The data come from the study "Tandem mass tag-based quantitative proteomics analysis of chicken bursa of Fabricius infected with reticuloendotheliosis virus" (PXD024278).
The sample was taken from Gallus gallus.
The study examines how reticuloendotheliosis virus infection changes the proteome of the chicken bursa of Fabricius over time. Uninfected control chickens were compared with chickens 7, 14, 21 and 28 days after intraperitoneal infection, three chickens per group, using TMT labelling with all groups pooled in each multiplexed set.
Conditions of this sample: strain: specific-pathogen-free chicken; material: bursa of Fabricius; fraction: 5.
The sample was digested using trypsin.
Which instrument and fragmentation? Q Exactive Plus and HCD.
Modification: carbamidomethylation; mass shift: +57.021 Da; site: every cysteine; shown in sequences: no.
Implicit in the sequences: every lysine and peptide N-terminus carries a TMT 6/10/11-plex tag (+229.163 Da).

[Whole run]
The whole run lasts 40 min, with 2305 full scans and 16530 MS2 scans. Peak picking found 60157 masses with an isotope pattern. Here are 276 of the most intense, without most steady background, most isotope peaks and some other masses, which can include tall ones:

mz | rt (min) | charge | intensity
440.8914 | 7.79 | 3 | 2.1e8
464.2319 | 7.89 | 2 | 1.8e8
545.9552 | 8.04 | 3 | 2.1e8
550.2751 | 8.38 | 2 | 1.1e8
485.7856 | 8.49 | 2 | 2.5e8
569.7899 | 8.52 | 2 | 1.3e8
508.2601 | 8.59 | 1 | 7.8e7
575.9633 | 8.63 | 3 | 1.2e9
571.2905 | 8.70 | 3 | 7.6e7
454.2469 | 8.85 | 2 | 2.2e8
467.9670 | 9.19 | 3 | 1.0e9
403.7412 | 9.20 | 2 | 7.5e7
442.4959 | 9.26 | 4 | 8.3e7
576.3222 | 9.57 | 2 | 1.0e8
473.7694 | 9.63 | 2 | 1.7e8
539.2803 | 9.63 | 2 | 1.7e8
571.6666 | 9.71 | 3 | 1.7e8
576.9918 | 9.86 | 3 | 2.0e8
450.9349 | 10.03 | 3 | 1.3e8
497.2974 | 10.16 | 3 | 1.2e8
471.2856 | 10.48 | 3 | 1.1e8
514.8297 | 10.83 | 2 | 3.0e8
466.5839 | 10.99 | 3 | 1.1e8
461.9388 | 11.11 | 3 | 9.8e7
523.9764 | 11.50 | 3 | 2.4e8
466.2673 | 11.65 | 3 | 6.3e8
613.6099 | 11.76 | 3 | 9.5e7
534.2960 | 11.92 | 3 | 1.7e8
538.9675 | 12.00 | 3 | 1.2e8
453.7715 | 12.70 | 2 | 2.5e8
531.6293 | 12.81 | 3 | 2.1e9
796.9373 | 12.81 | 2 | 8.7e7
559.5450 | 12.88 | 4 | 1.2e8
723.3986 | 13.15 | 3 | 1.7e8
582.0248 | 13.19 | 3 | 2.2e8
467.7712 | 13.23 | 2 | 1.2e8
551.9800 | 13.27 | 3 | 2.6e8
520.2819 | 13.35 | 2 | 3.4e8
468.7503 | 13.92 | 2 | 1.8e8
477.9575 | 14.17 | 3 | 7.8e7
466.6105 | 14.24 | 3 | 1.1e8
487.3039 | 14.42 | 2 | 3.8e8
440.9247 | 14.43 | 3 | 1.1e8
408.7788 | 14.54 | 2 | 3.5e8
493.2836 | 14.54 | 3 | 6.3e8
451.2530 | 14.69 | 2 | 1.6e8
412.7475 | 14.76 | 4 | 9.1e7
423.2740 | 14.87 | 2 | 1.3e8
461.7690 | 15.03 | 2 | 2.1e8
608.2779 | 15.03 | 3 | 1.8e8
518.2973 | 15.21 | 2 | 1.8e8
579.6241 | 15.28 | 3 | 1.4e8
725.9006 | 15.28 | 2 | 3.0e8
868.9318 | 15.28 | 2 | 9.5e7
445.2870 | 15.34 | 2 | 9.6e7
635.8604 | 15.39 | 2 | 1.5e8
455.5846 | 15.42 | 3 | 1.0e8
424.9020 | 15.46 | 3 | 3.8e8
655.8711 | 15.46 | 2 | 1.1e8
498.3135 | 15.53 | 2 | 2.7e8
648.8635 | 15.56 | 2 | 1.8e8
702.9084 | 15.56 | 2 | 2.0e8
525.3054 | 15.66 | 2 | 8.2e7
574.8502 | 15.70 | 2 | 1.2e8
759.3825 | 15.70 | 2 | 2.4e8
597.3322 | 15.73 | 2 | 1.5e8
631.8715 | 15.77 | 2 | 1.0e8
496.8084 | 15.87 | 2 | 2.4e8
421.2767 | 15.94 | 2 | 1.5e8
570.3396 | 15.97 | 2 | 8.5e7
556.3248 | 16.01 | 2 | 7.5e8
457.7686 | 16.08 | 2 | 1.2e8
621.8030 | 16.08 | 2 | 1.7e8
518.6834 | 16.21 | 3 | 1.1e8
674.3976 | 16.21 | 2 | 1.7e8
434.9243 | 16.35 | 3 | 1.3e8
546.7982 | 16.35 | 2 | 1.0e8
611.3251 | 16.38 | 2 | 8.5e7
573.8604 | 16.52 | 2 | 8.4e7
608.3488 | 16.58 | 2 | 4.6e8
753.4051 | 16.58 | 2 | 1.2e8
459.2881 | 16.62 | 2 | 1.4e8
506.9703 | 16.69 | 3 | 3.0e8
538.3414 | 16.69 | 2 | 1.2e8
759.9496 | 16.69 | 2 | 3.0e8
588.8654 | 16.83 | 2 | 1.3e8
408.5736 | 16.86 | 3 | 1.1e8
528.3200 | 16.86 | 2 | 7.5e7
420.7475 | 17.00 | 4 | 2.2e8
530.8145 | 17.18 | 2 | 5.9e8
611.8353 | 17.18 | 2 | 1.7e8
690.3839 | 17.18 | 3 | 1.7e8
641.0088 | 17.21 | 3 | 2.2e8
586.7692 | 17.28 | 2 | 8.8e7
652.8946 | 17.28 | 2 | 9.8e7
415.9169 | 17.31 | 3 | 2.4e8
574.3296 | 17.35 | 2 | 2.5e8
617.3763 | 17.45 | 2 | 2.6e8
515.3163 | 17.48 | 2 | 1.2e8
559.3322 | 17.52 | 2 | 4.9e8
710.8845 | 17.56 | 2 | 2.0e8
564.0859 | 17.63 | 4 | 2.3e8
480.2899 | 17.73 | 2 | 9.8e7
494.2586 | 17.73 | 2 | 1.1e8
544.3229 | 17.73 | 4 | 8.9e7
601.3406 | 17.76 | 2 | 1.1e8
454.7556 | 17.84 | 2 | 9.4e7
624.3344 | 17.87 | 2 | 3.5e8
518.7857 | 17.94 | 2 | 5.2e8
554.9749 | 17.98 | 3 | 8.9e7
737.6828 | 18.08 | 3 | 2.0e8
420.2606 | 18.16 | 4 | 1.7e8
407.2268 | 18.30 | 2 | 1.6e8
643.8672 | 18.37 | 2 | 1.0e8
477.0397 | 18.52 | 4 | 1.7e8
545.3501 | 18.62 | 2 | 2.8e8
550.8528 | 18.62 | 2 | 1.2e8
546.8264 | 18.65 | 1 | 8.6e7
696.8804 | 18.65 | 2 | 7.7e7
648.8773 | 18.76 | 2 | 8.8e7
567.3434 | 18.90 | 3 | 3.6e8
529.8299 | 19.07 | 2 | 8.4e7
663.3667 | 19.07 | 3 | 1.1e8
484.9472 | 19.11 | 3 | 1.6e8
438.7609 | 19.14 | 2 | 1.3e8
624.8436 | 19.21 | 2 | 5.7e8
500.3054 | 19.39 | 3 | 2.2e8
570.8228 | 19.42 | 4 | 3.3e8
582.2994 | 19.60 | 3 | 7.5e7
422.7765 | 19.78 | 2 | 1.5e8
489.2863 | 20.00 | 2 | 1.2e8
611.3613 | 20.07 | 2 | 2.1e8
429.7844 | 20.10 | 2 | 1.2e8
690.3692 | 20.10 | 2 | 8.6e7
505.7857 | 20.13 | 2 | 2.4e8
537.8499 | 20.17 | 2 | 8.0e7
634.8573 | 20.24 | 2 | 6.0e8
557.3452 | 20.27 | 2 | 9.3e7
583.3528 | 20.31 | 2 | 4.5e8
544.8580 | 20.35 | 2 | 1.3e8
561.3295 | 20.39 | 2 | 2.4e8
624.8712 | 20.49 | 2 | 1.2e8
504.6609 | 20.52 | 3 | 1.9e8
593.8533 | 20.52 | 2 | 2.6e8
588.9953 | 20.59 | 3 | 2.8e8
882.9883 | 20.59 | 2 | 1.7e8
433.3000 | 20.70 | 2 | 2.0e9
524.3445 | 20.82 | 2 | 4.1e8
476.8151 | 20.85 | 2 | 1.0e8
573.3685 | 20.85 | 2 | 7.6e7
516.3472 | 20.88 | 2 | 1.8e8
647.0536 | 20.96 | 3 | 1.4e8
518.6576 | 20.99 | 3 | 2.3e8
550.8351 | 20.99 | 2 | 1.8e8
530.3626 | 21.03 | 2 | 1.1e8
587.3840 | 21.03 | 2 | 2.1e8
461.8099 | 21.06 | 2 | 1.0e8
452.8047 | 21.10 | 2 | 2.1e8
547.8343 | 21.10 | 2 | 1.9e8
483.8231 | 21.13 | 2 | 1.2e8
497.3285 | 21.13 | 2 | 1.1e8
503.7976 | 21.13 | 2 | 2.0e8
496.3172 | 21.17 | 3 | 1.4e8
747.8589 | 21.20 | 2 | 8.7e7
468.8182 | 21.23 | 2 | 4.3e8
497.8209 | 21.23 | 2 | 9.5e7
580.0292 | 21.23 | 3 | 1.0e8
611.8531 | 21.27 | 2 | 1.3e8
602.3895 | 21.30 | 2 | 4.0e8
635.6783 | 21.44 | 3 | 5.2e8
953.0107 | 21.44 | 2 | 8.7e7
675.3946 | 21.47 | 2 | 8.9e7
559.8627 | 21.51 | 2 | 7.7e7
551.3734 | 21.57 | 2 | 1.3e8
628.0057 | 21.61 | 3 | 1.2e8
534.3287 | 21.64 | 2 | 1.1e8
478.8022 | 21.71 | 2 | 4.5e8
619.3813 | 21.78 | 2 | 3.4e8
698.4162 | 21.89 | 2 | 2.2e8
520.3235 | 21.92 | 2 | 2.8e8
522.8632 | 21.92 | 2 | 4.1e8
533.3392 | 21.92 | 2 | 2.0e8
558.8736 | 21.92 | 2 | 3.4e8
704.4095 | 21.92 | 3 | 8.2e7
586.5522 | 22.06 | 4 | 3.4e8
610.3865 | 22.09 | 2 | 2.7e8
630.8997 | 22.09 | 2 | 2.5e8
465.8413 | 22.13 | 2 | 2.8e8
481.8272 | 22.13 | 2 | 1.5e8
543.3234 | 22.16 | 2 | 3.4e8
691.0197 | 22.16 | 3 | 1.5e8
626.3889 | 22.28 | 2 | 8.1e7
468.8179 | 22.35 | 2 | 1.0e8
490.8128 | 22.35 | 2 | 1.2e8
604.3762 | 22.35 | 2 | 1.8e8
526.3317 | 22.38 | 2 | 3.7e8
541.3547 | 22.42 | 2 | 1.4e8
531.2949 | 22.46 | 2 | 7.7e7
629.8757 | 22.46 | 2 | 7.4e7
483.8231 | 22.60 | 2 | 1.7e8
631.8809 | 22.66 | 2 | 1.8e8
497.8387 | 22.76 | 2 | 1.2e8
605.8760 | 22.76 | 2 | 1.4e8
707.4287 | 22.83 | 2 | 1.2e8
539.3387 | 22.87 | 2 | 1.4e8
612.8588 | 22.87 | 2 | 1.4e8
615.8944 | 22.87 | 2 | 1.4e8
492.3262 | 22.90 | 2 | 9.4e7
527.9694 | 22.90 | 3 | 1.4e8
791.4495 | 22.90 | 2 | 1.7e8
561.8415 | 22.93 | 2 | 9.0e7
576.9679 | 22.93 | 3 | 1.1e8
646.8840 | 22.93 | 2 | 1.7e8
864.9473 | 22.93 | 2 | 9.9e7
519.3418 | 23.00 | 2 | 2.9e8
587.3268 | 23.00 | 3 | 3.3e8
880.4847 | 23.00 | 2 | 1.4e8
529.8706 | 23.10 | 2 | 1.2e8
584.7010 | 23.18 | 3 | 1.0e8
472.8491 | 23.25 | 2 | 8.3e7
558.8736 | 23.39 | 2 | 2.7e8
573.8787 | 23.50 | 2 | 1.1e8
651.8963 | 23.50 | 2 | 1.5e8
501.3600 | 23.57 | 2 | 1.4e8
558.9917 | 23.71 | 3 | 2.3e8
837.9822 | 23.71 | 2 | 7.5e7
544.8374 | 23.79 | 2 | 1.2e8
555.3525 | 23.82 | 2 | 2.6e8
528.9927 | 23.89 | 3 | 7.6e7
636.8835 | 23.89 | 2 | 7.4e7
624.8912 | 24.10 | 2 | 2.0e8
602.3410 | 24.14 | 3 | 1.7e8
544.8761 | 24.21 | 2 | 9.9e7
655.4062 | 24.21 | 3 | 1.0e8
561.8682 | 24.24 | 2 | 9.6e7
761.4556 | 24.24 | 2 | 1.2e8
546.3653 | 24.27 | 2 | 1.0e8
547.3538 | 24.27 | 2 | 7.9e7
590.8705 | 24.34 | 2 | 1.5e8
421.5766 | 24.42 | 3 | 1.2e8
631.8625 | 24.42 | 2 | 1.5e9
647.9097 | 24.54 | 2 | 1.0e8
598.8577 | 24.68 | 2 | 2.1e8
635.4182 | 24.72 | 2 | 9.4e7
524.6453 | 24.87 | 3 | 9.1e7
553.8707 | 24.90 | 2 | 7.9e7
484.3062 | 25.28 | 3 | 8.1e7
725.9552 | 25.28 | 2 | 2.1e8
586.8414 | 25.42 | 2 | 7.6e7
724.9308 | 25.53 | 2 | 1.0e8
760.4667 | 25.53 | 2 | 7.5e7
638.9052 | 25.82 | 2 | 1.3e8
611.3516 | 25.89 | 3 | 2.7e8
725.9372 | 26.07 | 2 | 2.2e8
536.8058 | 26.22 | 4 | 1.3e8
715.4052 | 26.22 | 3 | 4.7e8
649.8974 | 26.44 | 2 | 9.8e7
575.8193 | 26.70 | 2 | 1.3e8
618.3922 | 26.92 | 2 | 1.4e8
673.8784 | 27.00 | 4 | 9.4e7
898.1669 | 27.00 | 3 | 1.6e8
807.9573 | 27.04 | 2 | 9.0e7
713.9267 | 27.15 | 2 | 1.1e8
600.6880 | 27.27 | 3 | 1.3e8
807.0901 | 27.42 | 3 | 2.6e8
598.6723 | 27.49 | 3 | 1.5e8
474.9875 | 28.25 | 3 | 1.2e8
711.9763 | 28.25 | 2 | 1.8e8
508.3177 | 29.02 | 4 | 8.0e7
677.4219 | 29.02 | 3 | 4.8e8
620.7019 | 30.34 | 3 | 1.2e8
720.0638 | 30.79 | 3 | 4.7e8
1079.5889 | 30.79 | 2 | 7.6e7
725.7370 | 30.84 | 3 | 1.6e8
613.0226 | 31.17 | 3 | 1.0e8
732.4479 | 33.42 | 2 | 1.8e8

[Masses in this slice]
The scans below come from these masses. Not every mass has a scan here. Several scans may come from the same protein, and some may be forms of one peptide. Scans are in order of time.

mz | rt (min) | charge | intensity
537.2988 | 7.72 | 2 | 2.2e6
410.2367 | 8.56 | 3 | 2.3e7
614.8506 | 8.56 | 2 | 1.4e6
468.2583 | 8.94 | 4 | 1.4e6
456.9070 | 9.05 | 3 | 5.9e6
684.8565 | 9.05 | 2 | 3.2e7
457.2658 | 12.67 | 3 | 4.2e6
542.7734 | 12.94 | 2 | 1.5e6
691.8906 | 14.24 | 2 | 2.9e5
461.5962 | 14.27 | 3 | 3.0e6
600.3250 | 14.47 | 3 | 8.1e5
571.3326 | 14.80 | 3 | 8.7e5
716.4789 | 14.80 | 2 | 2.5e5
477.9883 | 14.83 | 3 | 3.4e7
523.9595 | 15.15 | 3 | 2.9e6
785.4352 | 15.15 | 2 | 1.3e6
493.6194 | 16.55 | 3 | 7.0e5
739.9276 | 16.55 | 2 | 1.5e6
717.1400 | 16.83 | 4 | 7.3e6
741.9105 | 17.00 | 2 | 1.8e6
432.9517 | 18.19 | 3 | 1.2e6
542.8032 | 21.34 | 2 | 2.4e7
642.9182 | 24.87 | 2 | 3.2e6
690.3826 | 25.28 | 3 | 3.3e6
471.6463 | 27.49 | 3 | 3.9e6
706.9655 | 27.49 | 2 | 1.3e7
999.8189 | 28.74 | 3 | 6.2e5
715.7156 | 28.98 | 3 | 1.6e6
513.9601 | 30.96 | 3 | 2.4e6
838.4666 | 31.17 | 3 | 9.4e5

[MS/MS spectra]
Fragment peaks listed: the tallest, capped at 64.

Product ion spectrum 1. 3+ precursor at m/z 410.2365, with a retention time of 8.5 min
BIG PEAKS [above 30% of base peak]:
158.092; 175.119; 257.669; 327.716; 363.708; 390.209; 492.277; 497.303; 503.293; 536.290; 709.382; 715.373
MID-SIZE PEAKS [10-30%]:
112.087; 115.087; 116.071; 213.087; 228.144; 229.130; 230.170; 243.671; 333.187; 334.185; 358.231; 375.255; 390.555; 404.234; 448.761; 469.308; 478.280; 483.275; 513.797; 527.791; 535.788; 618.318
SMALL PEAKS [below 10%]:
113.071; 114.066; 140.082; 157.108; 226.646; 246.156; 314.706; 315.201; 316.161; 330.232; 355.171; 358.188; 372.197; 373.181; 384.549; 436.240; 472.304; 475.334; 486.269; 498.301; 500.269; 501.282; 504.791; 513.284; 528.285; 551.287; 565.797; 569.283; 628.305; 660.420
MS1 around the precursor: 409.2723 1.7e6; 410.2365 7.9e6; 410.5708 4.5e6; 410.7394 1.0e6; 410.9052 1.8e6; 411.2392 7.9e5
Plausible peptides:
  QRPDLGSAR - 99%
Source protein: DNA replication licensing factor MCM4 (MCM4, E1C2U4)
Assignments: 175.119 y1 +R, 246.156 y2 +A, 333.187 y3 +S, 390.209 y4 +G, 503.293 y5 +L, 618.318 y6 +D, 715.373 y7 +P, 358.188 y7²⁺, 436.240 y8²⁺ +R, 358.231 b1 +Q, 257.669 b2²⁺ +R, 363.708 b4²⁺ +PD, 448.761 b6²⁺ +LG, 492.277 b7²⁺ +S, 527.791 b8²⁺ +A, 157.108 y1-H2O, 158.092 y1-NH3, 228.144 y2-H2O, 229.130 y2-NH3, 316.161 y3-NH3, 372.197 y4-H2O, 373.181 y4-NH3, 486.269 y5-NH3, 497.303 b2-NH3, 709.382 b4-NH3, 483.275 b7-H2O²⁺, 330.232 a1, 404.234 p-H2O³⁺, 213.087 int(PD), 112.087 imm(R-NH3), 230.170 intact tag

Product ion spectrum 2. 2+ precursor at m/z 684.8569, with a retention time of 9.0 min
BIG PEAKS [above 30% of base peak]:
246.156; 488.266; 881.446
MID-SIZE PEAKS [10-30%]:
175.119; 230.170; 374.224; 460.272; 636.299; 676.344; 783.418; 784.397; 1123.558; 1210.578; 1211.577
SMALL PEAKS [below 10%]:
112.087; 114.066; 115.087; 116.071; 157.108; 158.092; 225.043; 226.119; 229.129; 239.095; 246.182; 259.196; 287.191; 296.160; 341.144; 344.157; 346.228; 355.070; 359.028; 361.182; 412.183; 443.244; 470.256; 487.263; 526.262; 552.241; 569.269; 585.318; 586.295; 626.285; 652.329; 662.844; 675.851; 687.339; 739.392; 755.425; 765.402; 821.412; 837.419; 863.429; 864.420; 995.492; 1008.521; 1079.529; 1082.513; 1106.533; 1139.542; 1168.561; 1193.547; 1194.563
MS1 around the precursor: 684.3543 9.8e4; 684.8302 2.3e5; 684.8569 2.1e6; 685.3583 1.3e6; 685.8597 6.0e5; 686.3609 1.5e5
Plausible peptides:
  GSNPPTPQDAR - 99%
Source protein: DNA replication licensing factor MCM4 (MCM4, E1C2U4)
Assignments: 175.119 y1 +R, 246.156 y2 +A, 361.182 y3 +D, 586.295 y5 +PQ, 687.339 y6 +T, 784.397 y7 +P, 881.446 y8 +P, 995.492 y9 +N, 1082.513 y10 +S, 287.191 b1 +G, 374.224 b2 +S, 488.266 b3 +N, 585.318 b4 +P, 783.418 b6 +PT, 1008.521 b8 +PQ, 1123.558 b9 +D, 157.108 y1-H2O, 158.092 y1-NH3, 229.129 y2-NH3, 344.157 y3-NH3, 569.269 y5-NH3, 864.420 y8-NH3, 470.256 b3-H2O, 765.402 b6-H2O, 1106.533 b9-NH3, 259.196 a1, 346.228 a2, 460.272 a3, 755.425 a6, 675.851 p-H2O²⁺, 676.344 p-NH3²⁺, 226.119 int(PQ), 296.160 int(PPT), 341.144 int(PQD), 412.183 int(PQDA), 636.299 int(PPTPQD), 112.087 imm(R-NH3), 230.170 intact tag

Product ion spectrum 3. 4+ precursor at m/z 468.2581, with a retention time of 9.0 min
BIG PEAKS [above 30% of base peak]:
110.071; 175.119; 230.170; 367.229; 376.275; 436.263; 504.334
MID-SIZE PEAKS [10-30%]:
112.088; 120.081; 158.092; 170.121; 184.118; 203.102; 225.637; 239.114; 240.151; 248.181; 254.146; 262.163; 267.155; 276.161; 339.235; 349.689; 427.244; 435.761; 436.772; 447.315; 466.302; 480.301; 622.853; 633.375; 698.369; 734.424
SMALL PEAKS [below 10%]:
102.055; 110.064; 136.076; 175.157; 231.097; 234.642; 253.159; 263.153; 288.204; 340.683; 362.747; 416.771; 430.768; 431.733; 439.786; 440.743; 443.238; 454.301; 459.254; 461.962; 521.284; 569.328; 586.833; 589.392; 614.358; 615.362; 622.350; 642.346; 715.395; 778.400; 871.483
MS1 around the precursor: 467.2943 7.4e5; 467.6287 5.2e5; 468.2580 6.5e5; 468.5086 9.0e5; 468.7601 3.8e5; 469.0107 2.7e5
Plausible peptides:
  HTTELSTHTEGAK - 99%
Source protein: SKI3 subunit of superkiller complex (TTC37, E1C576)
Assignments: 376.275 y1 +K, 447.315 y2 +A, 504.334 y3 +G, 633.375 y4 +E, 734.424 y5 +T, 871.483 y6 +H, 586.833 y9²⁺ +LST, 367.229 b1 +H, 184.118 b1²⁺, 234.642 b2²⁺ +T, 569.328 b3 +T, 698.369 b4 +E, 349.689 b4²⁺, 615.362 y4-H2O, 427.244 y6-H2O²⁺, 521.284 y8-H2O²⁺, 642.346 y10-H2O²⁺, 225.637 b2-H2O²⁺, 276.161 b3-H2O²⁺, 340.683 b4-H2O²⁺, 440.743 b6-H2O²⁺, 339.235 a1, 203.102 int(TT), 231.097 int(TE), 239.114 int(TH), 102.055 imm(E), 110.071 imm(H), 230.170 intact tag

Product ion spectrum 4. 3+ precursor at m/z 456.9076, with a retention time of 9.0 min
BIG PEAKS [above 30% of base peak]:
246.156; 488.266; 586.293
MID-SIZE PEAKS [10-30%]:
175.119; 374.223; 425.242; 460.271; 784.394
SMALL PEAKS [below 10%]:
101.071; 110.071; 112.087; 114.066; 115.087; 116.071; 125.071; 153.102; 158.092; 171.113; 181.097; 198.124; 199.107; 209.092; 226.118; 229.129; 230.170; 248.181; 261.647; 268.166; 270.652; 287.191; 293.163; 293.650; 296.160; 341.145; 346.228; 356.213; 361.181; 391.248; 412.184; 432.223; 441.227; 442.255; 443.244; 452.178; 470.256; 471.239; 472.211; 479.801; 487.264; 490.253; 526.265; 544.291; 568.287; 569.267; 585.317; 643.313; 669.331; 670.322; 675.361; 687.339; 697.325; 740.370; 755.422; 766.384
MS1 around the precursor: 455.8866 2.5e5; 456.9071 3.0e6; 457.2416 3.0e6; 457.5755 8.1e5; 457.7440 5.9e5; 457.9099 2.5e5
The same neutral mass as scan 2, at another charge and at about the same time. Recurring here: that scan's b3, b4, y1, y2, y3, y5, y6 and y7.
Plausible peptides:
  GSNPPTPQDAR - 99%
Source protein: DNA replication licensing factor MCM4 (MCM4, E1C2U4)
Assignments: 175.119 y1 +R, 246.156 y2 +A, 361.181 y3 +D, 181.097 y3²⁺, 586.293 y5 +PQ, 293.650 y5²⁺, 687.339 y6 +T, 784.394 y7 +P, 441.227 y8²⁺ +P, 287.191 b1 +G, 374.223 b2 +S, 488.266 b3 +N, 585.317 b4 +P, 158.092 y1-NH3, 229.129 y2-NH3, 472.211 y4-NH3, 569.267 y5-NH3, 669.331 y6-H2O, 432.223 y8-H2O²⁺, 356.213 b2-H2O, 470.256 b3-H2O, 471.239 b3-NH3, 568.287 b4-NH3, 766.384 b6-NH3, 346.228 a2, 460.271 a3, 171.113 int(PT-CO), 198.124 int(PQ-CO), 199.107 int(PT), 226.118 int(PQ), 296.160 int(PPT), 341.145 int(PQD), 412.184 int(PQDA), 101.071 imm(Q), 112.087 imm(R-NH3), 230.170 intact tag

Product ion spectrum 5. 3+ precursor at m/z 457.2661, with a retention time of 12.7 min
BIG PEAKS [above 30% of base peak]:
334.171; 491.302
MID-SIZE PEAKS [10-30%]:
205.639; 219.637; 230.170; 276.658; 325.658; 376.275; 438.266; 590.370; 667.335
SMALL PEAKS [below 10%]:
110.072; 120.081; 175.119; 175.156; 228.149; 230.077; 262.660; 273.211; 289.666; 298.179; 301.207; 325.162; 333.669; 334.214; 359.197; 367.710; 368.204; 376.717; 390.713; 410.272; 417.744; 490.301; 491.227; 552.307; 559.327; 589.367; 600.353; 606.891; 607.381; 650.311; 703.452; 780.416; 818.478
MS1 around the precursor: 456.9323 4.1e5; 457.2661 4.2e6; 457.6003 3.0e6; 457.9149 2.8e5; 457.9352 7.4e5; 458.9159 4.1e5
Plausible peptides:
  AHNDLVDK - 99%
Source protein: DNA replication licensing factor MCM4 (MCM4, E1C2U4)
Assignments: 376.275 y1 +K, 491.302 y2 +D, 590.370 y3 +V, 703.452 y4 +L, 818.478 y5 +D, 301.207 b1 +A, 438.266 b2 +H, 219.637 b2²⁺, 552.307 b3 +N, 276.658 b3²⁺, 667.335 b4 +D, 334.171 b4²⁺, 780.416 b5 +L, 390.713 b5²⁺, 650.311 b4-NH3, 325.162 b4-H2O²⁺, 325.658 b4-NH3²⁺, 273.211 a1, 410.272 a2, 230.077 int(ND), 110.072 imm(H), 230.170 intact tag

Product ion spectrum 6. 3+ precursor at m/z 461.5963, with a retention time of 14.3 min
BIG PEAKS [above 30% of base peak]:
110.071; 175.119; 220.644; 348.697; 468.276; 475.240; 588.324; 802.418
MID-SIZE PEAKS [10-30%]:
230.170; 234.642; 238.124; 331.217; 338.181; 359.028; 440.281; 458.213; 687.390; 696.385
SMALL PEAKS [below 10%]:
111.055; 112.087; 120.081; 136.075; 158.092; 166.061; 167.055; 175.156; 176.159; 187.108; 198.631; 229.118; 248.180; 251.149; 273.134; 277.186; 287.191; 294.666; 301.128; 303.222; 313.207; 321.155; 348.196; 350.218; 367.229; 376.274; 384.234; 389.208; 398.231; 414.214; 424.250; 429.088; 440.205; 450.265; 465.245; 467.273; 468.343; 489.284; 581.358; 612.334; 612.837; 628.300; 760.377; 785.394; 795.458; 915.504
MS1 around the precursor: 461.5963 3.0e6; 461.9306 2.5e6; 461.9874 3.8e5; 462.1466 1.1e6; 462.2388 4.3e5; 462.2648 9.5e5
Plausible peptides:
  THIDVIHYR - 99%
Source protein: DNA replication licensing factor MCM4 (MCM4, E1C2U4)
Assignments: 175.119 y1 +R, 338.181 y2 +Y, 475.240 y3 +H, 238.124 y3²⁺, 588.324 y4 +I, 294.666 y4²⁺, 687.390 y5 +V, 802.418 y6 +D, 915.504 y7 +I, 331.217 b1 +T, 468.276 b2 +H, 234.642 b2²⁺, 581.358 b3 +I, 696.385 b4 +D, 348.697 b4²⁺, 795.458 b5 +V, 398.231 b5²⁺, 158.092 y1-NH3, 321.155 y2-NH3, 458.213 y3-NH3, 785.394 y6-NH3, 450.265 b2-H2O, 303.222 a1, 440.281 a2, 229.118 int(ID), 251.149 int(HI), 273.134 int(HY-CO), 301.128 int(HY), 350.218 int(VIH), 414.214 int(IHY), 465.245 int(HIDV), 110.071 imm(H), 112.087 imm(R-NH3), 136.075 imm(Y), 230.170 intact tag

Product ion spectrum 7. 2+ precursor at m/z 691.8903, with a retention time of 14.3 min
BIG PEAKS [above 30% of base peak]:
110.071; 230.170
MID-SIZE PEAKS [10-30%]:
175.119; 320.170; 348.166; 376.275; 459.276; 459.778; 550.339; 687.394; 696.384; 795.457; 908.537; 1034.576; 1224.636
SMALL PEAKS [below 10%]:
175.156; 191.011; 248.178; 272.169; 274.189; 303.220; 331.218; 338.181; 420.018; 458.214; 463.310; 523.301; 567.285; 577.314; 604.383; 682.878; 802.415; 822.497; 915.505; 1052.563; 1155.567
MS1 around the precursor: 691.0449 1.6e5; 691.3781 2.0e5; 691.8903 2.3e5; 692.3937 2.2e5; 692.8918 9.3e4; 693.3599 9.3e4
The same neutral mass as scan 6, in a different charge state and at about the same time. The peaks in common include that scan's b1, b4, b5, y1, y2, y5, y6 and y7.
Plausible peptides:
  THIDVIHYR - 99%
Source protein: DNA replication licensing factor MCM4 (MCM4, E1C2U4)
Assignments: 175.119 y1 +R, 338.181 y2 +Y, 687.394 y5 +VIH, 802.415 y6 +D, 915.505 y7 +I, 1052.563 y8 +H, 331.218 b1 +T, 696.384 b4 +HID, 795.457 b5 +V, 908.537 b6 +I, 523.301 b7²⁺ +H, 320.170 y2-H2O, 458.214 y3-NH3, 303.220 a1, 682.878 p-H2O²⁺, 110.071 imm(H), 230.170 intact tag

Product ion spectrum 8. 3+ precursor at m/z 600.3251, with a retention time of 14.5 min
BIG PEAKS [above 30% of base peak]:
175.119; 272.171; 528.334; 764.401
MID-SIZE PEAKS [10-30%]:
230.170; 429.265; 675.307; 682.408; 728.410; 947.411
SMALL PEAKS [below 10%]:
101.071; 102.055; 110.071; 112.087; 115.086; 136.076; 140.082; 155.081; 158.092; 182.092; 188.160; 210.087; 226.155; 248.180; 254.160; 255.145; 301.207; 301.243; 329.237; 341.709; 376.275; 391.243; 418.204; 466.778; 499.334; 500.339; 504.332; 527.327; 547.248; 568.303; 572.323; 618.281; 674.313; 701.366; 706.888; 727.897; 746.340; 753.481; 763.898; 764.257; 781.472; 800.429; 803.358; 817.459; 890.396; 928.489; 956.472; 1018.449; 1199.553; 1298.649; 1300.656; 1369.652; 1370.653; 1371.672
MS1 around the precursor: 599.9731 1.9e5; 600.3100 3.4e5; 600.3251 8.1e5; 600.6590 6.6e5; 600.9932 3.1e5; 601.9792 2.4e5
Plausible peptides:
  VAGDEVQLTNRDPR - 99%
Source protein: Solute carrier organic anion transporter family member (SLCO2B1, A0A8V0XD68)
Assignments: 175.119 y1 +R, 272.171 y2 +P, 329.237 b1 +V, 572.323 b4 +AGD, 701.366 b5 +E, 800.429 b6 +V, 928.489 b7 +Q, 706.888 b11²⁺, 764.401 b12²⁺ +D, 158.092 y1-NH3, 254.160 y2-H2O, 255.145 y2-NH3, 301.243 a1, 101.071 imm(Q), 102.055 imm(E), 112.087 imm(R-NH3), 230.170 intact tag

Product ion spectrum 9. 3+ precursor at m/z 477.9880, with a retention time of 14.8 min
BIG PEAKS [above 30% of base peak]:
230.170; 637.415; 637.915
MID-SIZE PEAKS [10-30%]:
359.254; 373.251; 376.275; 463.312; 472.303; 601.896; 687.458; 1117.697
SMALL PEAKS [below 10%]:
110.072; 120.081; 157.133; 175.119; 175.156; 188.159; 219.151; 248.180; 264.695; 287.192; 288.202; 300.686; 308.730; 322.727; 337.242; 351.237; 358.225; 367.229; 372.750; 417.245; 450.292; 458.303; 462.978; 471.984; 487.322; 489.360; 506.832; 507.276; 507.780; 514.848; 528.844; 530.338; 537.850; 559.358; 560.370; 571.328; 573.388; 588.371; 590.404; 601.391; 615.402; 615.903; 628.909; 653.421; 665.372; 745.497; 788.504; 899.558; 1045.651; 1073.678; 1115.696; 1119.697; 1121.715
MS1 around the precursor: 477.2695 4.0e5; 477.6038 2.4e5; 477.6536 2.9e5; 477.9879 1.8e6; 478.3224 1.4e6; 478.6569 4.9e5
Plausible peptides:
  GKTPTLK - 99%
Source protein: DNA replication licensing factor MCM4 (MCM4, E1C2U4)
Assignments: 376.275 y1 +K, 489.360 y2 +L, 590.404 y3 +T, 687.458 y4 +P, 788.504 y5 +T, 573.388 y6²⁺ +K, 287.192 b1 +G, 322.727 b2²⁺ +K, 745.497 b3 +T, 373.251 b3²⁺, 472.303 b5²⁺ +PT, 528.844 b6²⁺ +L, 471.984 p-H2O³⁺, 230.170 intact tag

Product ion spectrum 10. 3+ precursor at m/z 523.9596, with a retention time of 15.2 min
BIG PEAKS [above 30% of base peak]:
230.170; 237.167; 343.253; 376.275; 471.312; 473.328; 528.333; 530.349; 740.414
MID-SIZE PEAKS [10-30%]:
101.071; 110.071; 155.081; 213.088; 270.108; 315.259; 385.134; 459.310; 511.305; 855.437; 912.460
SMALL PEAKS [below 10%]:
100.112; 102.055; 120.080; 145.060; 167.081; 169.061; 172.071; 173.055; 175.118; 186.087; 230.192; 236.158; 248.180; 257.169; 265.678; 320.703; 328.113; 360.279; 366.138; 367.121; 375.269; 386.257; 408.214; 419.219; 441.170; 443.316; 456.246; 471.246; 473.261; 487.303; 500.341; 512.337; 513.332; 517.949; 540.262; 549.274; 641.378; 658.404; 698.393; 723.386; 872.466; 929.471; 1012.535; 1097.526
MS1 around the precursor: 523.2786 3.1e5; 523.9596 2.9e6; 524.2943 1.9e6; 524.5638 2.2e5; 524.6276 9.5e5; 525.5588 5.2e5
Plausible peptides:
  LQGPDN(+0.98)GQGPK - 99%
Source protein: Thioredoxin-like protein 1 (TXNL1, A0A8V0Y035)
Assignments: 376.275 y1 +K, 473.328 y2 +P, 237.167 y2²⁺, 530.349 y3 +G, 265.678 y3²⁺, 658.404 y4 +Q, 343.253 b1 +L, 471.312 b2 +Q, 528.333 b3 +G, 740.414 b5 +PD, 855.437 b6 +N(+0.98), 912.460 b7 +G, 512.337 y3-H2O, 641.378 y4-NH3, 511.305 b3-NH3, 723.386 b5-NH3, 315.259 a1, 443.316 a2, 500.341 a3, 517.949 p-H2O³⁺, 145.060 int(N(+0.98)G-CO), 155.081 int(GP), 173.055 int(N(+0.98)G), 186.087 int(QG), 213.088 int(PD), 270.108 int(GPD), 328.113 int(PDN(+0.98)), 385.134 int(GPDN(+0.98)), 101.071 imm(Q), 230.170 intact tag

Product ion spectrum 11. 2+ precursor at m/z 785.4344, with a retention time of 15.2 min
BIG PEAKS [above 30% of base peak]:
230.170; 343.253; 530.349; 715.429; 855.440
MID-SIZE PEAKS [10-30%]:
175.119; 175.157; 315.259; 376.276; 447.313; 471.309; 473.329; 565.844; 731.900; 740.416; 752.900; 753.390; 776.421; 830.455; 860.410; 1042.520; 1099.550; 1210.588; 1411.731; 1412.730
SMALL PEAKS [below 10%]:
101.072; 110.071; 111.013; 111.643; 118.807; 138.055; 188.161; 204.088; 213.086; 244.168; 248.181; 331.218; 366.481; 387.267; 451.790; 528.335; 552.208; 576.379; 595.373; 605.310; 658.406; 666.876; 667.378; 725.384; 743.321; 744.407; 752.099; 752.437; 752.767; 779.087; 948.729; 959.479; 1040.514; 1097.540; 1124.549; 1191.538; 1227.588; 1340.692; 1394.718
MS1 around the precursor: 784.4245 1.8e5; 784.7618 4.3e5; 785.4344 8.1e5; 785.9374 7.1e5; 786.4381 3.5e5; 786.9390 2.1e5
Same neutral mass as scan 10, in a different charge state and at about the same time. Shared peaks include that scan's b2, b3, b5, b6, y1, y2, y3 and y4.
Plausible peptides:
  LQGPDN(+0.98)GQGPK - 99%
Source protein: Thioredoxin-like protein 1 (TXNL1, A0A8V0Y035)
Assignments: 376.276 y1 +K, 473.329 y2 +P, 530.349 y3 +G, 658.406 y4 +Q, 715.429 y5 +G, 830.455 y6 +N(+0.98), 1042.520 y8 +PD, 1099.550 y9 +G, 343.253 b1 +L, 471.309 b2 +Q, 528.335 b3 +G, 740.416 b5 +PD, 855.440 b6 +N(+0.98), 1040.514 b8 +GQ, 1097.540 b9 +G, 1210.588 y10-NH3, 605.310 y10-H2O²⁺, 315.259 a1, 776.421 p-H2O²⁺, 213.086 int(PD), 101.072 imm(Q), 230.170 intact tag

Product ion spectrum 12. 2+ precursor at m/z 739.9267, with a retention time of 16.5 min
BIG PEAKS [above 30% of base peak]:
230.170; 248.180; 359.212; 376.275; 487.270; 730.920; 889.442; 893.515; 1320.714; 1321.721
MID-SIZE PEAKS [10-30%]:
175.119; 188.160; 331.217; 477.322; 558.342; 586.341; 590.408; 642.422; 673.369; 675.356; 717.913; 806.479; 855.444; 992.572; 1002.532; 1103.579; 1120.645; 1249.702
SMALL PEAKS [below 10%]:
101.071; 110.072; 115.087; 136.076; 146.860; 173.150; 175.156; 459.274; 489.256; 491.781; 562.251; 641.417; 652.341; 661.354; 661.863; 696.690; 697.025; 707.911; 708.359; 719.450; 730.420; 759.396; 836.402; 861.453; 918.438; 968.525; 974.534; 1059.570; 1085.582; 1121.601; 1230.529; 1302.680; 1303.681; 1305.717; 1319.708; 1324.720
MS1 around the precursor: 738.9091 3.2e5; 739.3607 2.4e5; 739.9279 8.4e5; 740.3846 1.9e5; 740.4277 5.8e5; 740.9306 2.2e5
Plausible peptides:
  EQVSSELTK - 99%
Source protein: Family with sequence similarity 83 member H (FAM83H, A0A1D5PUM9)
Assignments: 376.275 y1 +K, 477.322 y2 +T, 590.408 y3 +L, 719.450 y4 +E, 806.479 y5 +S, 893.515 y6 +S, 992.572 y7 +V, 1120.645 y8 +Q, 359.212 b1 +E, 487.270 b2 +Q, 586.341 b3 +V, 673.369 b4 +S, 889.442 b6 +SE, 1002.532 b7 +L, 1103.579 b8 +T, 1085.582 b8-H2O, 331.217 a1, 459.274 a2, 558.342 a3, 861.453 a6, 974.534 a7, 730.920 p-H2O²⁺, 101.071 imm(Q), 230.170 intact tag

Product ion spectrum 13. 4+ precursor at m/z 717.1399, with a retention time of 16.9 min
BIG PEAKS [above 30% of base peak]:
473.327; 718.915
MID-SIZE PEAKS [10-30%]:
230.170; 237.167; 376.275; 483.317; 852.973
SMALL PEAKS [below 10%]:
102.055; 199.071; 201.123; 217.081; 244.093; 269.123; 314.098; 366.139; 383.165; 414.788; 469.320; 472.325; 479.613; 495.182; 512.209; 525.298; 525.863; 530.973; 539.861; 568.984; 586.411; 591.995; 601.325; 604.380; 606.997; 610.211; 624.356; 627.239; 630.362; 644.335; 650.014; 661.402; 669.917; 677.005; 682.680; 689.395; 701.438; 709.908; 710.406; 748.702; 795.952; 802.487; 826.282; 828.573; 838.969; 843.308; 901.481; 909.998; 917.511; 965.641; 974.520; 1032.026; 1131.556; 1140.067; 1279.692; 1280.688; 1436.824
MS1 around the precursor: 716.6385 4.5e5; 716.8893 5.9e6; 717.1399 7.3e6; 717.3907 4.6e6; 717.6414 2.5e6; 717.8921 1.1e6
Plausible peptides:
  IKQHLENDPGNNEDTDIPK via the M+1 peak - 99%
Source protein: Thioredoxin-like protein 1 (TXNL1, A0A8V0Y035)
Assignments: 376.275 y1 +K, 473.327 y2 +P, 237.167 y2²⁺, 586.411 y3 +I, 701.438 y4 +D, 802.487 y5 +T, 917.511 y6 +D, 828.573 b3 +IKQ, 414.788 b3²⁺, 483.317 b4²⁺ +H, 539.861 b5²⁺ +L, 604.380 b6²⁺ +E, 661.402 b7²⁺ +N, 1436.824 b8 +D, 718.915 b8²⁺, 479.613 b8³⁺, 795.952 b10²⁺ +PG, 530.973 b10³⁺, 852.973 b11²⁺ +N, 568.984 b11³⁺, 909.998 b12²⁺ +N, 606.997 b12³⁺, 974.520 b13²⁺ +E, 650.014 b13³⁺, 1032.026 b14²⁺ +D, 1140.067 b16²⁺ +TD, 709.908 b8-H2O²⁺, 710.406 b8-NH3²⁺, 901.481 b12-NH3²⁺, 1131.556 b16-NH3²⁺, 199.071 int(DT-H2O), 217.081 int(DT), 244.093 int(EN), 269.123 int(PGN), 383.165 int(PGNN), 512.209 int(PGNNE), 627.239 int(PGNNED), 102.055 imm(E), 230.170 intact tag

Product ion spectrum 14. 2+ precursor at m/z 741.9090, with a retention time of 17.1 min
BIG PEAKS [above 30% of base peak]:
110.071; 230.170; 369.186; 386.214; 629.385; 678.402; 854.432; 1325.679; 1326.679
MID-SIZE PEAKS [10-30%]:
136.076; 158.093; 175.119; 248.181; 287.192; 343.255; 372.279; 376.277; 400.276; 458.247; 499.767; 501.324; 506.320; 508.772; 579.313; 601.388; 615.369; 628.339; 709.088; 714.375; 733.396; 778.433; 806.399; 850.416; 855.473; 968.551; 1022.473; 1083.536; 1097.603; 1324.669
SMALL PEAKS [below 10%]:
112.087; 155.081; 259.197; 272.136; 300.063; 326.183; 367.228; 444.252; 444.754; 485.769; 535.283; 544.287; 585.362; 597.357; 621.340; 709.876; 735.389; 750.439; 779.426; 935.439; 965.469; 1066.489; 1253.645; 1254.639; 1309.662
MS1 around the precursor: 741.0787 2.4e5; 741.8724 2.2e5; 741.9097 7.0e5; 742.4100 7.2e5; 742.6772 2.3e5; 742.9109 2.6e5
Plausible peptides:
  GITQPEIEPGGR - 99%
Source protein: V-set and immunoglobulin domain containing 10 (VSIG10, A0A8V0Z9T5)
Assignments: 175.119 y1 +R, 386.214 y4 +PGG, 628.339 y6 +IE, 854.432 y8 +PE, 1083.536 y10 +TQ, 287.192 b1 +G, 400.276 b2 +I, 501.324 b3 +T, 629.385 b4 +Q, 855.473 b6 +PE, 968.551 b7 +I, 1097.603 b8 +E, 158.093 y1-NH3, 272.136 y3-NH3, 369.186 y4-NH3, 965.469 y9-NH3, 259.197 a1, 372.279 a2, 601.388 a4, 733.396 p-NH3²⁺, 155.081 int(PG), 112.087 imm(R-NH3), 230.170 intact tag

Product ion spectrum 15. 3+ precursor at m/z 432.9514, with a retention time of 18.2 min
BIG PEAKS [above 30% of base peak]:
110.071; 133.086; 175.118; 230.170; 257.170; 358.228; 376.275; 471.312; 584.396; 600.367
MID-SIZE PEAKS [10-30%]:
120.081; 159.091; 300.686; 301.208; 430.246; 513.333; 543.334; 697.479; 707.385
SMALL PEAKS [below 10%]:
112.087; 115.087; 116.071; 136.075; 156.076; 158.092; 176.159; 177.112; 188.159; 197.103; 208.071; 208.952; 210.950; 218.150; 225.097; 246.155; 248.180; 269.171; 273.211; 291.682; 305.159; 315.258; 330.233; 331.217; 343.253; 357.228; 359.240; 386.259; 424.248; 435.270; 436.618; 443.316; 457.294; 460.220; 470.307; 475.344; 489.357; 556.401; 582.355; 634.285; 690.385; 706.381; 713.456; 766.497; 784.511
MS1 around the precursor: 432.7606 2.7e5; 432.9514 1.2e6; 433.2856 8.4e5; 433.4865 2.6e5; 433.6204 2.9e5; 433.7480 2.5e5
Plausible peptides:
  QLLLSHK - 99%
Source protein: SKI3 subunit of superkiller complex (TTC37, E1C576)
Assignments: 376.275 y1 +K, 513.333 y2 +H, 257.170 y2²⁺, 600.367 y3 +S, 300.686 y3²⁺, 357.228 y4²⁺ +L, 470.307 y6²⁺ +LL, 358.228 b1 +Q, 471.312 b2 +L, 584.396 b3 +L, 697.479 b4 +L, 784.511 b5 +S, 582.355 y3-H2O, 291.682 y3-H2O²⁺, 766.497 b5-H2O, 330.233 a1, 443.316 a2, 556.401 a3, 197.103 int(SH-CO), 225.097 int(SH), 110.071 imm(H), 230.170 intact tag

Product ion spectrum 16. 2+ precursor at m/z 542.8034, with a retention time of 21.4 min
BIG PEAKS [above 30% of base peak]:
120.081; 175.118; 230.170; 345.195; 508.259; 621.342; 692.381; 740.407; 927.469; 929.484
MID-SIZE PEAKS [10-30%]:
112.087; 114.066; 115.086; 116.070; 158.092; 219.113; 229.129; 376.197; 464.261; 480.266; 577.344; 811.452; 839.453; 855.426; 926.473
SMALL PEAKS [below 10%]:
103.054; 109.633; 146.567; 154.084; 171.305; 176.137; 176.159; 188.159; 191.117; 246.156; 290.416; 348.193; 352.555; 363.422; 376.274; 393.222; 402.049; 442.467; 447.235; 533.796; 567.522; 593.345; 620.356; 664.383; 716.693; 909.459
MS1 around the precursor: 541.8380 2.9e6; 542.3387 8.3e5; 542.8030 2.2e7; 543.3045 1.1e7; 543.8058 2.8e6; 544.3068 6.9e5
Plausible peptides:
  DYIAFAR - 99%
Source protein: DNA replication licensing factor MCM4 (MCM4, E1C2U4)
Assignments: 175.118 y1 +R, 246.156 y2 +A, 393.222 y3 +F, 464.261 y4 +A, 577.344 y5 +I, 740.407 y6 +Y, 345.195 b1 +D, 508.259 b2 +Y, 621.342 b3 +I, 692.381 b4 +A, 839.453 b5 +F, 158.092 y1-NH3, 229.129 y2-NH3, 376.197 y3-NH3, 447.235 y4-NH3, 480.266 a2, 593.345 a3, 664.383 a4, 811.452 a5, 533.796 p-H2O²⁺, 191.117 int(AF-CO), 219.113 int(AF), 348.193 int(YIA), 112.087 imm(R-NH3), 120.081 imm(F), 230.170 intact tag

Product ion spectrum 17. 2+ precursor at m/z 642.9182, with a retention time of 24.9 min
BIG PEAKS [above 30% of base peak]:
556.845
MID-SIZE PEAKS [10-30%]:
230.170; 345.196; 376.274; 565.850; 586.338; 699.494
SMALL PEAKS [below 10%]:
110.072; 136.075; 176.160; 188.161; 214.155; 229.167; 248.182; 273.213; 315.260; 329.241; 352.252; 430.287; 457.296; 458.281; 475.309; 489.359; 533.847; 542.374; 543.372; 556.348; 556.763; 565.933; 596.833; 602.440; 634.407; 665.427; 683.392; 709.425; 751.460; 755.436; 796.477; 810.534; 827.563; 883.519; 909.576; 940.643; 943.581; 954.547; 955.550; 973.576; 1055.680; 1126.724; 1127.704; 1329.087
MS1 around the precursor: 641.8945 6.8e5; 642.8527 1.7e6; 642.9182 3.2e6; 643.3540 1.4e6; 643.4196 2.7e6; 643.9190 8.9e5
Plausible peptides:
  DIQPLIK - 99%
Source protein: Transcription initiation factor TFIID subunit 2 (TAF2, Q5ZIT8)
Assignments: 376.274 y1 +K, 489.359 y2 +I, 602.440 y3 +L, 699.494 y4 +P, 827.563 y5 +Q, 940.643 y6 +I, 345.196 b1 +D, 458.281 b2 +I, 586.338 b3 +Q, 683.392 b4 +P, 796.477 b5 +L, 810.534 y5-NH3, 430.287 a2, 634.407 p-NH3²⁺, 230.170 intact tag

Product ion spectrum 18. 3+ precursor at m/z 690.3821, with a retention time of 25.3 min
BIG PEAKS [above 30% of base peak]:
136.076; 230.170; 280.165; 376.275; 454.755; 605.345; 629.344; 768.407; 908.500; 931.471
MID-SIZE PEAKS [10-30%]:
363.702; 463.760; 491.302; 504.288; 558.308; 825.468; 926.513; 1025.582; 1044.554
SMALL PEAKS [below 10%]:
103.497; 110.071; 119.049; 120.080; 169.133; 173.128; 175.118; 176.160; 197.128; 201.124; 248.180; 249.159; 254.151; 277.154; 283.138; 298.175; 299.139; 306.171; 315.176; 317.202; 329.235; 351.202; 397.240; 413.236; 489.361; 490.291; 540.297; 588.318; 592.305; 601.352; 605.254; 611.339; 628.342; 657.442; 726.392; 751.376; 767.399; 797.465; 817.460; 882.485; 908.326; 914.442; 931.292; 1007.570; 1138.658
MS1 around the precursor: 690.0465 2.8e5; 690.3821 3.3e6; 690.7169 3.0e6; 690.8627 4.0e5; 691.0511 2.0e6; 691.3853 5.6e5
Plausible peptides:
  SPGSAPVTVIYYNDK - 99%
Source protein: Ig-like domain-containing protein (A0A8V0ZVP0)
Assignments: 376.275 y1 +K, 491.302 y2 +D, 605.345 y3 +N, 768.407 y4 +Y, 931.471 y5 +Y, 1044.554 y6 +I, 317.202 b1 +S, 558.308 b4 +PGS, 629.344 b5 +A, 726.392 b6 +P, 825.468 b7 +V, 926.513 b8 +T, 1025.582 b9 +V, 1138.658 b10 +I, 588.318 y3-NH3, 751.376 y4-NH3, 914.442 y5-NH3, 540.297 b4-H2O, 611.339 b5-H2O, 908.500 b8-H2O, 1007.570 b9-H2O, 601.352 a5, 169.133 int(PV-CO), 173.128 int(VT-CO), 197.128 int(PV), 201.124 int(VT), 249.159 int(IY-CO), 277.154 int(IY), 280.165 int(PVT-H2O), 298.175 int(PVT), 136.076 imm(Y), 230.170 intact tag

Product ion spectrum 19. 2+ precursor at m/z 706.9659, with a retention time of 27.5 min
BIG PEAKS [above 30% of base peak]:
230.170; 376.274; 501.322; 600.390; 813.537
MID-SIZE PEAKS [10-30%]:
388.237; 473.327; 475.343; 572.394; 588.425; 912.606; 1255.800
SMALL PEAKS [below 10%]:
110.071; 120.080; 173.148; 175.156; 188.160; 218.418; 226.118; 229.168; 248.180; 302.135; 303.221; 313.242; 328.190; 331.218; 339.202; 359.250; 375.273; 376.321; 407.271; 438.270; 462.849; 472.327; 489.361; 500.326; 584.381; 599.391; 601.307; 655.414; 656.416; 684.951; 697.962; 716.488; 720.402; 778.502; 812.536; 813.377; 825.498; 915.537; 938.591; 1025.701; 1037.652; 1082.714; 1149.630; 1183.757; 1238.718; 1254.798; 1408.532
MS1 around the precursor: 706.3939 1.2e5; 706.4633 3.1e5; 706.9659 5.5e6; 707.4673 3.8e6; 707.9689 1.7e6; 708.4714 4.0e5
Plausible peptides:
  TGLVPQLVK - 99%
Source protein: Importin subunit alpha (KPNA2, A0A1L1RX89)
Assignments: 376.274 y1 +K, 475.343 y2 +V, 588.425 y3 +L, 716.488 y4 +Q, 813.537 y5 +P, 407.271 y5²⁺, 912.606 y6 +V, 1025.701 y7 +L, 1082.714 y8 +G, 331.218 b1 +T, 388.237 b2 +G, 501.322 b3 +L, 600.390 b4 +V, 825.498 b6 +PQ, 938.591 b7 +L, 1037.652 b8 +V, 359.250 y1-NH3, 303.221 a1, 473.327 a3, 572.394 a4, 697.962 p-H2O²⁺, 226.118 int(PQ), 339.202 int(PQL), 438.270 int(LVPQ), 230.170 intact tag

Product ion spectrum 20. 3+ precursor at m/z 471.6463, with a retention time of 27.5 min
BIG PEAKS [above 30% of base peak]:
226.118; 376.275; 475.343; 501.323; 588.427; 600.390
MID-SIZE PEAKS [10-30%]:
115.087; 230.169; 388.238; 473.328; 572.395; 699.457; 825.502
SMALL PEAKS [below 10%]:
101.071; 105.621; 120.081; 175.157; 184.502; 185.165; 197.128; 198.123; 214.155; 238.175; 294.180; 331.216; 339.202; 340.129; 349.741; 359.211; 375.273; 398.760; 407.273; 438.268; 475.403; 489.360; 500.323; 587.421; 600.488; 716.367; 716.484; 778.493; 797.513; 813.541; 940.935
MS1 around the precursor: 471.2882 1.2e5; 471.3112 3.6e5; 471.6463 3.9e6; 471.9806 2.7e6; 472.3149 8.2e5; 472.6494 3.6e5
The same neutral mass as scan 19, in a different charge state and at about the same time. The peaks in common include scan 19's b4, b6, y1, y2, y3, y4, y5 and y5²⁺.
Plausible peptides:
  TGLVPQLVK - 99%
Source protein: Importin subunit alpha (KPNA2, A0A1L1RX89)
Assignments: 376.275 y1 +K, 475.343 y2 +V, 238.175 y2²⁺, 588.427 y3 +L, 716.484 y4 +Q, 813.541 y5 +P, 407.273 y5²⁺, 331.216 b1 +T, 388.238 b2 +G, 501.323 b3 +L, 600.390 b4 +V, 825.502 b6 +PQ, 699.457 y4-NH3, 398.760 y5-NH3²⁺, 473.328 a3, 572.395 a4, 197.128 int(VP), 198.123 int(PQ-CO), 226.118 int(PQ), 339.202 int(PQL), 438.268 int(LVPQ), 101.071 imm(Q), 230.169 intact tag

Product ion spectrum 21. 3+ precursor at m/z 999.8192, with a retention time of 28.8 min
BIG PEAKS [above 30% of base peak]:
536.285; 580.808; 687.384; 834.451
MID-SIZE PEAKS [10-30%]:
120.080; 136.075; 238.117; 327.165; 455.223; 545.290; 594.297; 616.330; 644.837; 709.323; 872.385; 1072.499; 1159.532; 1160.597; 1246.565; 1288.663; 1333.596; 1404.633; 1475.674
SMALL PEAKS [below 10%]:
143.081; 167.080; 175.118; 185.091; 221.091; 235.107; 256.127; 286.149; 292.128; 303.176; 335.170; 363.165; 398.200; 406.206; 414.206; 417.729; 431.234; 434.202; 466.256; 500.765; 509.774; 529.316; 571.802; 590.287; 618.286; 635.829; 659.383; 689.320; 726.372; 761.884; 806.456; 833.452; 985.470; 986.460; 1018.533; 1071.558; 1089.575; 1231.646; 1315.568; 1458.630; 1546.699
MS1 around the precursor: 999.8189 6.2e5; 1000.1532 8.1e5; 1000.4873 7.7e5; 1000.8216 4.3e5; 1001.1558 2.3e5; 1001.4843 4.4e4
Plausible peptides:
  LADSAFPSAAAGYAAASSSSLYDYQQR - 99%
Source protein: RNA-binding protein 14 (RBM14, A0A8V0X366)
Assignments: 175.118 y1 +R, 303.176 y2 +Q, 431.234 y3 +Q, 594.297 y4 +Y, 709.323 y5 +D, 872.385 y6 +Y, 985.470 y7 +L, 1072.499 y8 +S, 1159.532 y9 +S, 1246.565 y10 +S, 1333.596 y11 +S, 1404.633 y12 +A, 1475.674 y13 +A, 1546.699 y14 +A, 529.316 b3 +LAD, 687.384 b5 +SA, 834.451 b6 +F, 1018.533 b8 +PS, 1089.575 b9 +A, 1231.646 b11 +AA, 1288.663 b12 +G, 286.149 y2-NH3, 414.206 y3-NH3, 1458.630 y13-NH3, 1071.558 b9-H2O, 806.456 a6, 143.081 int(AA), 167.080 int(PS-H2O), 185.091 int(PS), 221.091 int(GY), 235.107 int(YA), 238.117 int(PSA-H2O), 256.127 int(PSA), 292.128 int(YQ), 327.165 int(PSAA), 363.165 int(AAGY), 398.200 int(PSAAA), 455.223 int(PSAAAG), 120.080 imm(F), 136.075 imm(Y)

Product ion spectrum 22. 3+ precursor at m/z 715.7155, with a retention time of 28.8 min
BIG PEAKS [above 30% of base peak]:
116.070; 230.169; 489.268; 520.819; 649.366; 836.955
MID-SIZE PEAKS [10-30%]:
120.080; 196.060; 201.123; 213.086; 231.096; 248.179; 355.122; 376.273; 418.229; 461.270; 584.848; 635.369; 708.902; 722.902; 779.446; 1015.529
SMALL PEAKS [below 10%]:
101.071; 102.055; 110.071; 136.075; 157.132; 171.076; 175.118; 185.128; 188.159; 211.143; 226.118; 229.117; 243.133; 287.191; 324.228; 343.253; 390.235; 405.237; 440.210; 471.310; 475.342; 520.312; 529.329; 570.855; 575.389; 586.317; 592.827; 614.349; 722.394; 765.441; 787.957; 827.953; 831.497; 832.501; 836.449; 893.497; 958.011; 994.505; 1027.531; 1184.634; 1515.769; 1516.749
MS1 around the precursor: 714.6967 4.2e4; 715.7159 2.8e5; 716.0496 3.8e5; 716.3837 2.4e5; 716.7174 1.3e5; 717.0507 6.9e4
Plausible peptides:
  GMAPPKQEFLDIEDP - 99%
Source protein: Metalloproteinase inhibitor 2 (TIMP2, O42146)
Assignments: 116.070 y1 +P, 231.096 y2 +D, 287.191 b1 +G, 418.229 b2 +M, 489.268 b3 +A, 586.317 b4 +P, 520.819 b6²⁺ +PK, 584.848 b7²⁺ +Q, 649.366 b8²⁺ +E, 722.902 b9²⁺ +F, 779.446 b10²⁺ +L, 836.955 b11²⁺ +D, 893.497 b12²⁺ +I, 958.011 b13²⁺ +E, 1015.529 b14²⁺ +D, 213.086 y2-H2O, 827.953 b11-H2O²⁺, 390.235 a2, 461.270 a3, 201.123 int(LD-CO), 229.117 int(LD), 243.133 int(IE), 101.071 imm(Q), 102.055 imm(E), 120.080 imm(F), 230.169 intact tag

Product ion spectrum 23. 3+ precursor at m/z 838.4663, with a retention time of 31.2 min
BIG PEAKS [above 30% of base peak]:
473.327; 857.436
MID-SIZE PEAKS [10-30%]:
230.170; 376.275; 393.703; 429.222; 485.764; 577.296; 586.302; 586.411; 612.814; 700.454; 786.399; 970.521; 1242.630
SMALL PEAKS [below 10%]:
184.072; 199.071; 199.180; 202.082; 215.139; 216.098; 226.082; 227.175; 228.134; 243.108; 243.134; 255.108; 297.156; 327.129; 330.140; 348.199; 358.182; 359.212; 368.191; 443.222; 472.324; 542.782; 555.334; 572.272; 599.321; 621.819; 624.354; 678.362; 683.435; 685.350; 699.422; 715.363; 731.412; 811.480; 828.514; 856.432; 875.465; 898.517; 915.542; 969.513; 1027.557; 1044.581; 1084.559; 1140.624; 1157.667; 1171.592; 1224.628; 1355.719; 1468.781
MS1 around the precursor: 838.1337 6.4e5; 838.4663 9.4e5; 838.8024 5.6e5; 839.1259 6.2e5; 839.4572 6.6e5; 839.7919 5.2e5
Plausible peptides:
  EPVCAALNSAILESQNLPK via the M+1 peak - 99%
Source protein: RAN binding protein 10 (RANBP10, F1NUL5)
Assignments: 376.275 y1 +K, 473.327 y2 +P, 586.411 y3 +L, 700.454 y4 +N, 828.514 y5 +Q, 915.542 y6 +S, 1044.581 y7 +E, 1157.667 y8 +L, 359.212 b1 +E, 555.334 b3 +PV, 715.363 b4 +C, 786.399 b5 +A, 857.436 b6 +A, 970.521 b7 +L, 1084.559 b8 +N, 1171.592 b9 +S, 1242.630 b10 +A, 1355.719 b11 +I, 811.480 y5-NH3, 898.517 y6-NH3, 1027.557 y7-NH3, 1224.628 b10-H2O, 184.072 int(NS-H2O), 199.180 int(IL-CO), 202.082 int(NS), 215.139 int(LE-CO), 216.098 int(SQ), 227.175 int(IL), 228.134 int(LN), 243.108 int(QN), 243.134 int(LE), 330.140 int(SQN), 443.222 int(SQNL), 230.170 intact tag

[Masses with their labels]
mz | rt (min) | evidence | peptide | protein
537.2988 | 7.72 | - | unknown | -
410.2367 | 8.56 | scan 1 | QRPDLGSAR | MCM4
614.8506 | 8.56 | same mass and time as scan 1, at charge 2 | QRPDLGSAR | MCM4
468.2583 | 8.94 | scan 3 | HTTELSTHTEGAK | TTC37
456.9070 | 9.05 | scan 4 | GSNPPTPQDAR | MCM4
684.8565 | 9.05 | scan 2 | GSNPPTPQDAR | MCM4
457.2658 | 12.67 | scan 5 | AHNDLVDK | MCM4
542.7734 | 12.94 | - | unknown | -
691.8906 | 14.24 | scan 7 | THIDVIHYR | MCM4
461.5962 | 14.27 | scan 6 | THIDVIHYR | MCM4
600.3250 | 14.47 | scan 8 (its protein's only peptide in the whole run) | VAGDEVQLTNRDPR | SLCO2B1 (rests on one peptide)
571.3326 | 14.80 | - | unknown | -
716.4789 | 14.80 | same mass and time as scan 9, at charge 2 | GKTPTLK | MCM4
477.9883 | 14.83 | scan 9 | GKTPTLK | MCM4
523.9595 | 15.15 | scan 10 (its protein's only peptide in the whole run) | LQGPDN(+0.98)GQGPK | TXNL1 (rests on one peptide)
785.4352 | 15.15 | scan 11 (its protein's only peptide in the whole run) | LQGPDN(+0.98)GQGPK | TXNL1 (rests on one peptide)
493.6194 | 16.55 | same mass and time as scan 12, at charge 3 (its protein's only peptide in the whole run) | EQVSSELTK | FAM83H (rests on one peptide)
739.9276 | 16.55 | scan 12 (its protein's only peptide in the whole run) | EQVSSELTK | FAM83H (rests on one peptide)
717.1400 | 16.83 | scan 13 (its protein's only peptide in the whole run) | IKQHLENDPGNNEDTDIPK via the M+1 peak | TXNL1 (rests on one peptide)
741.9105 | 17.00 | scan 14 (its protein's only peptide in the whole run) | GITQPEIEPGGR | VSIG10 (rests on one peptide)
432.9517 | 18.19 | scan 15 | QLLLSHK | TTC37
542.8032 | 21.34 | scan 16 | DYIAFAR | MCM4
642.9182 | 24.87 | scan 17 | DIQPLIK | TAF2
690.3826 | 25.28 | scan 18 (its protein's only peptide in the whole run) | SPGSAPVTVIYYNDK | Ig-like domain-containing protein (A0A8V0ZVP0) (rests on one peptide)
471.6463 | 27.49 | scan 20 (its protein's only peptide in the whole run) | TGLVPQLVK | KPNA2 (rests on one peptide)
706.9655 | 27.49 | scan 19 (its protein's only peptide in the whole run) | TGLVPQLVK | KPNA2 (rests on one peptide)
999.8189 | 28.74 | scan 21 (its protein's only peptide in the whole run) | LADSAFPSAAAGYAAASSSSLYDYQQR | RBM14 (rests on one peptide)
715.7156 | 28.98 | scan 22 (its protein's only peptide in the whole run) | GMAPPKQEFLDIEDP | TIMP2 (rests on one peptide)
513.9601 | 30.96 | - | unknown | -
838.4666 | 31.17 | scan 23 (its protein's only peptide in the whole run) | EPVCAALNSAILESQNLPK via the M+1 peak | RANBP10 (rests on one peptide)

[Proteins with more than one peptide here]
- Scans 1, 2, 4, 5, 6, 7, 9 and 16: 6 peptides of DNA replication licensing factor MCM4 (MCM4, E1C2U4). These scans cover residues 18-28, 111-119, 370-377, 410-418, 685-691 and 809-815 of its 859 residues.
- Scans 3 and 15: 2 peptides of SKI3 subunit of superkiller complex (TTC37, E1C576). These scans cover residues 917-929 and 1370-1376 of its 1562 residues.
- Scans 10, 11 and 13: 2 peptides of Thioredoxin-like protein 1 (TXNL1, A0A8V0Y035). These scans cover residues 103-121 and 182-192 of its 300 residues.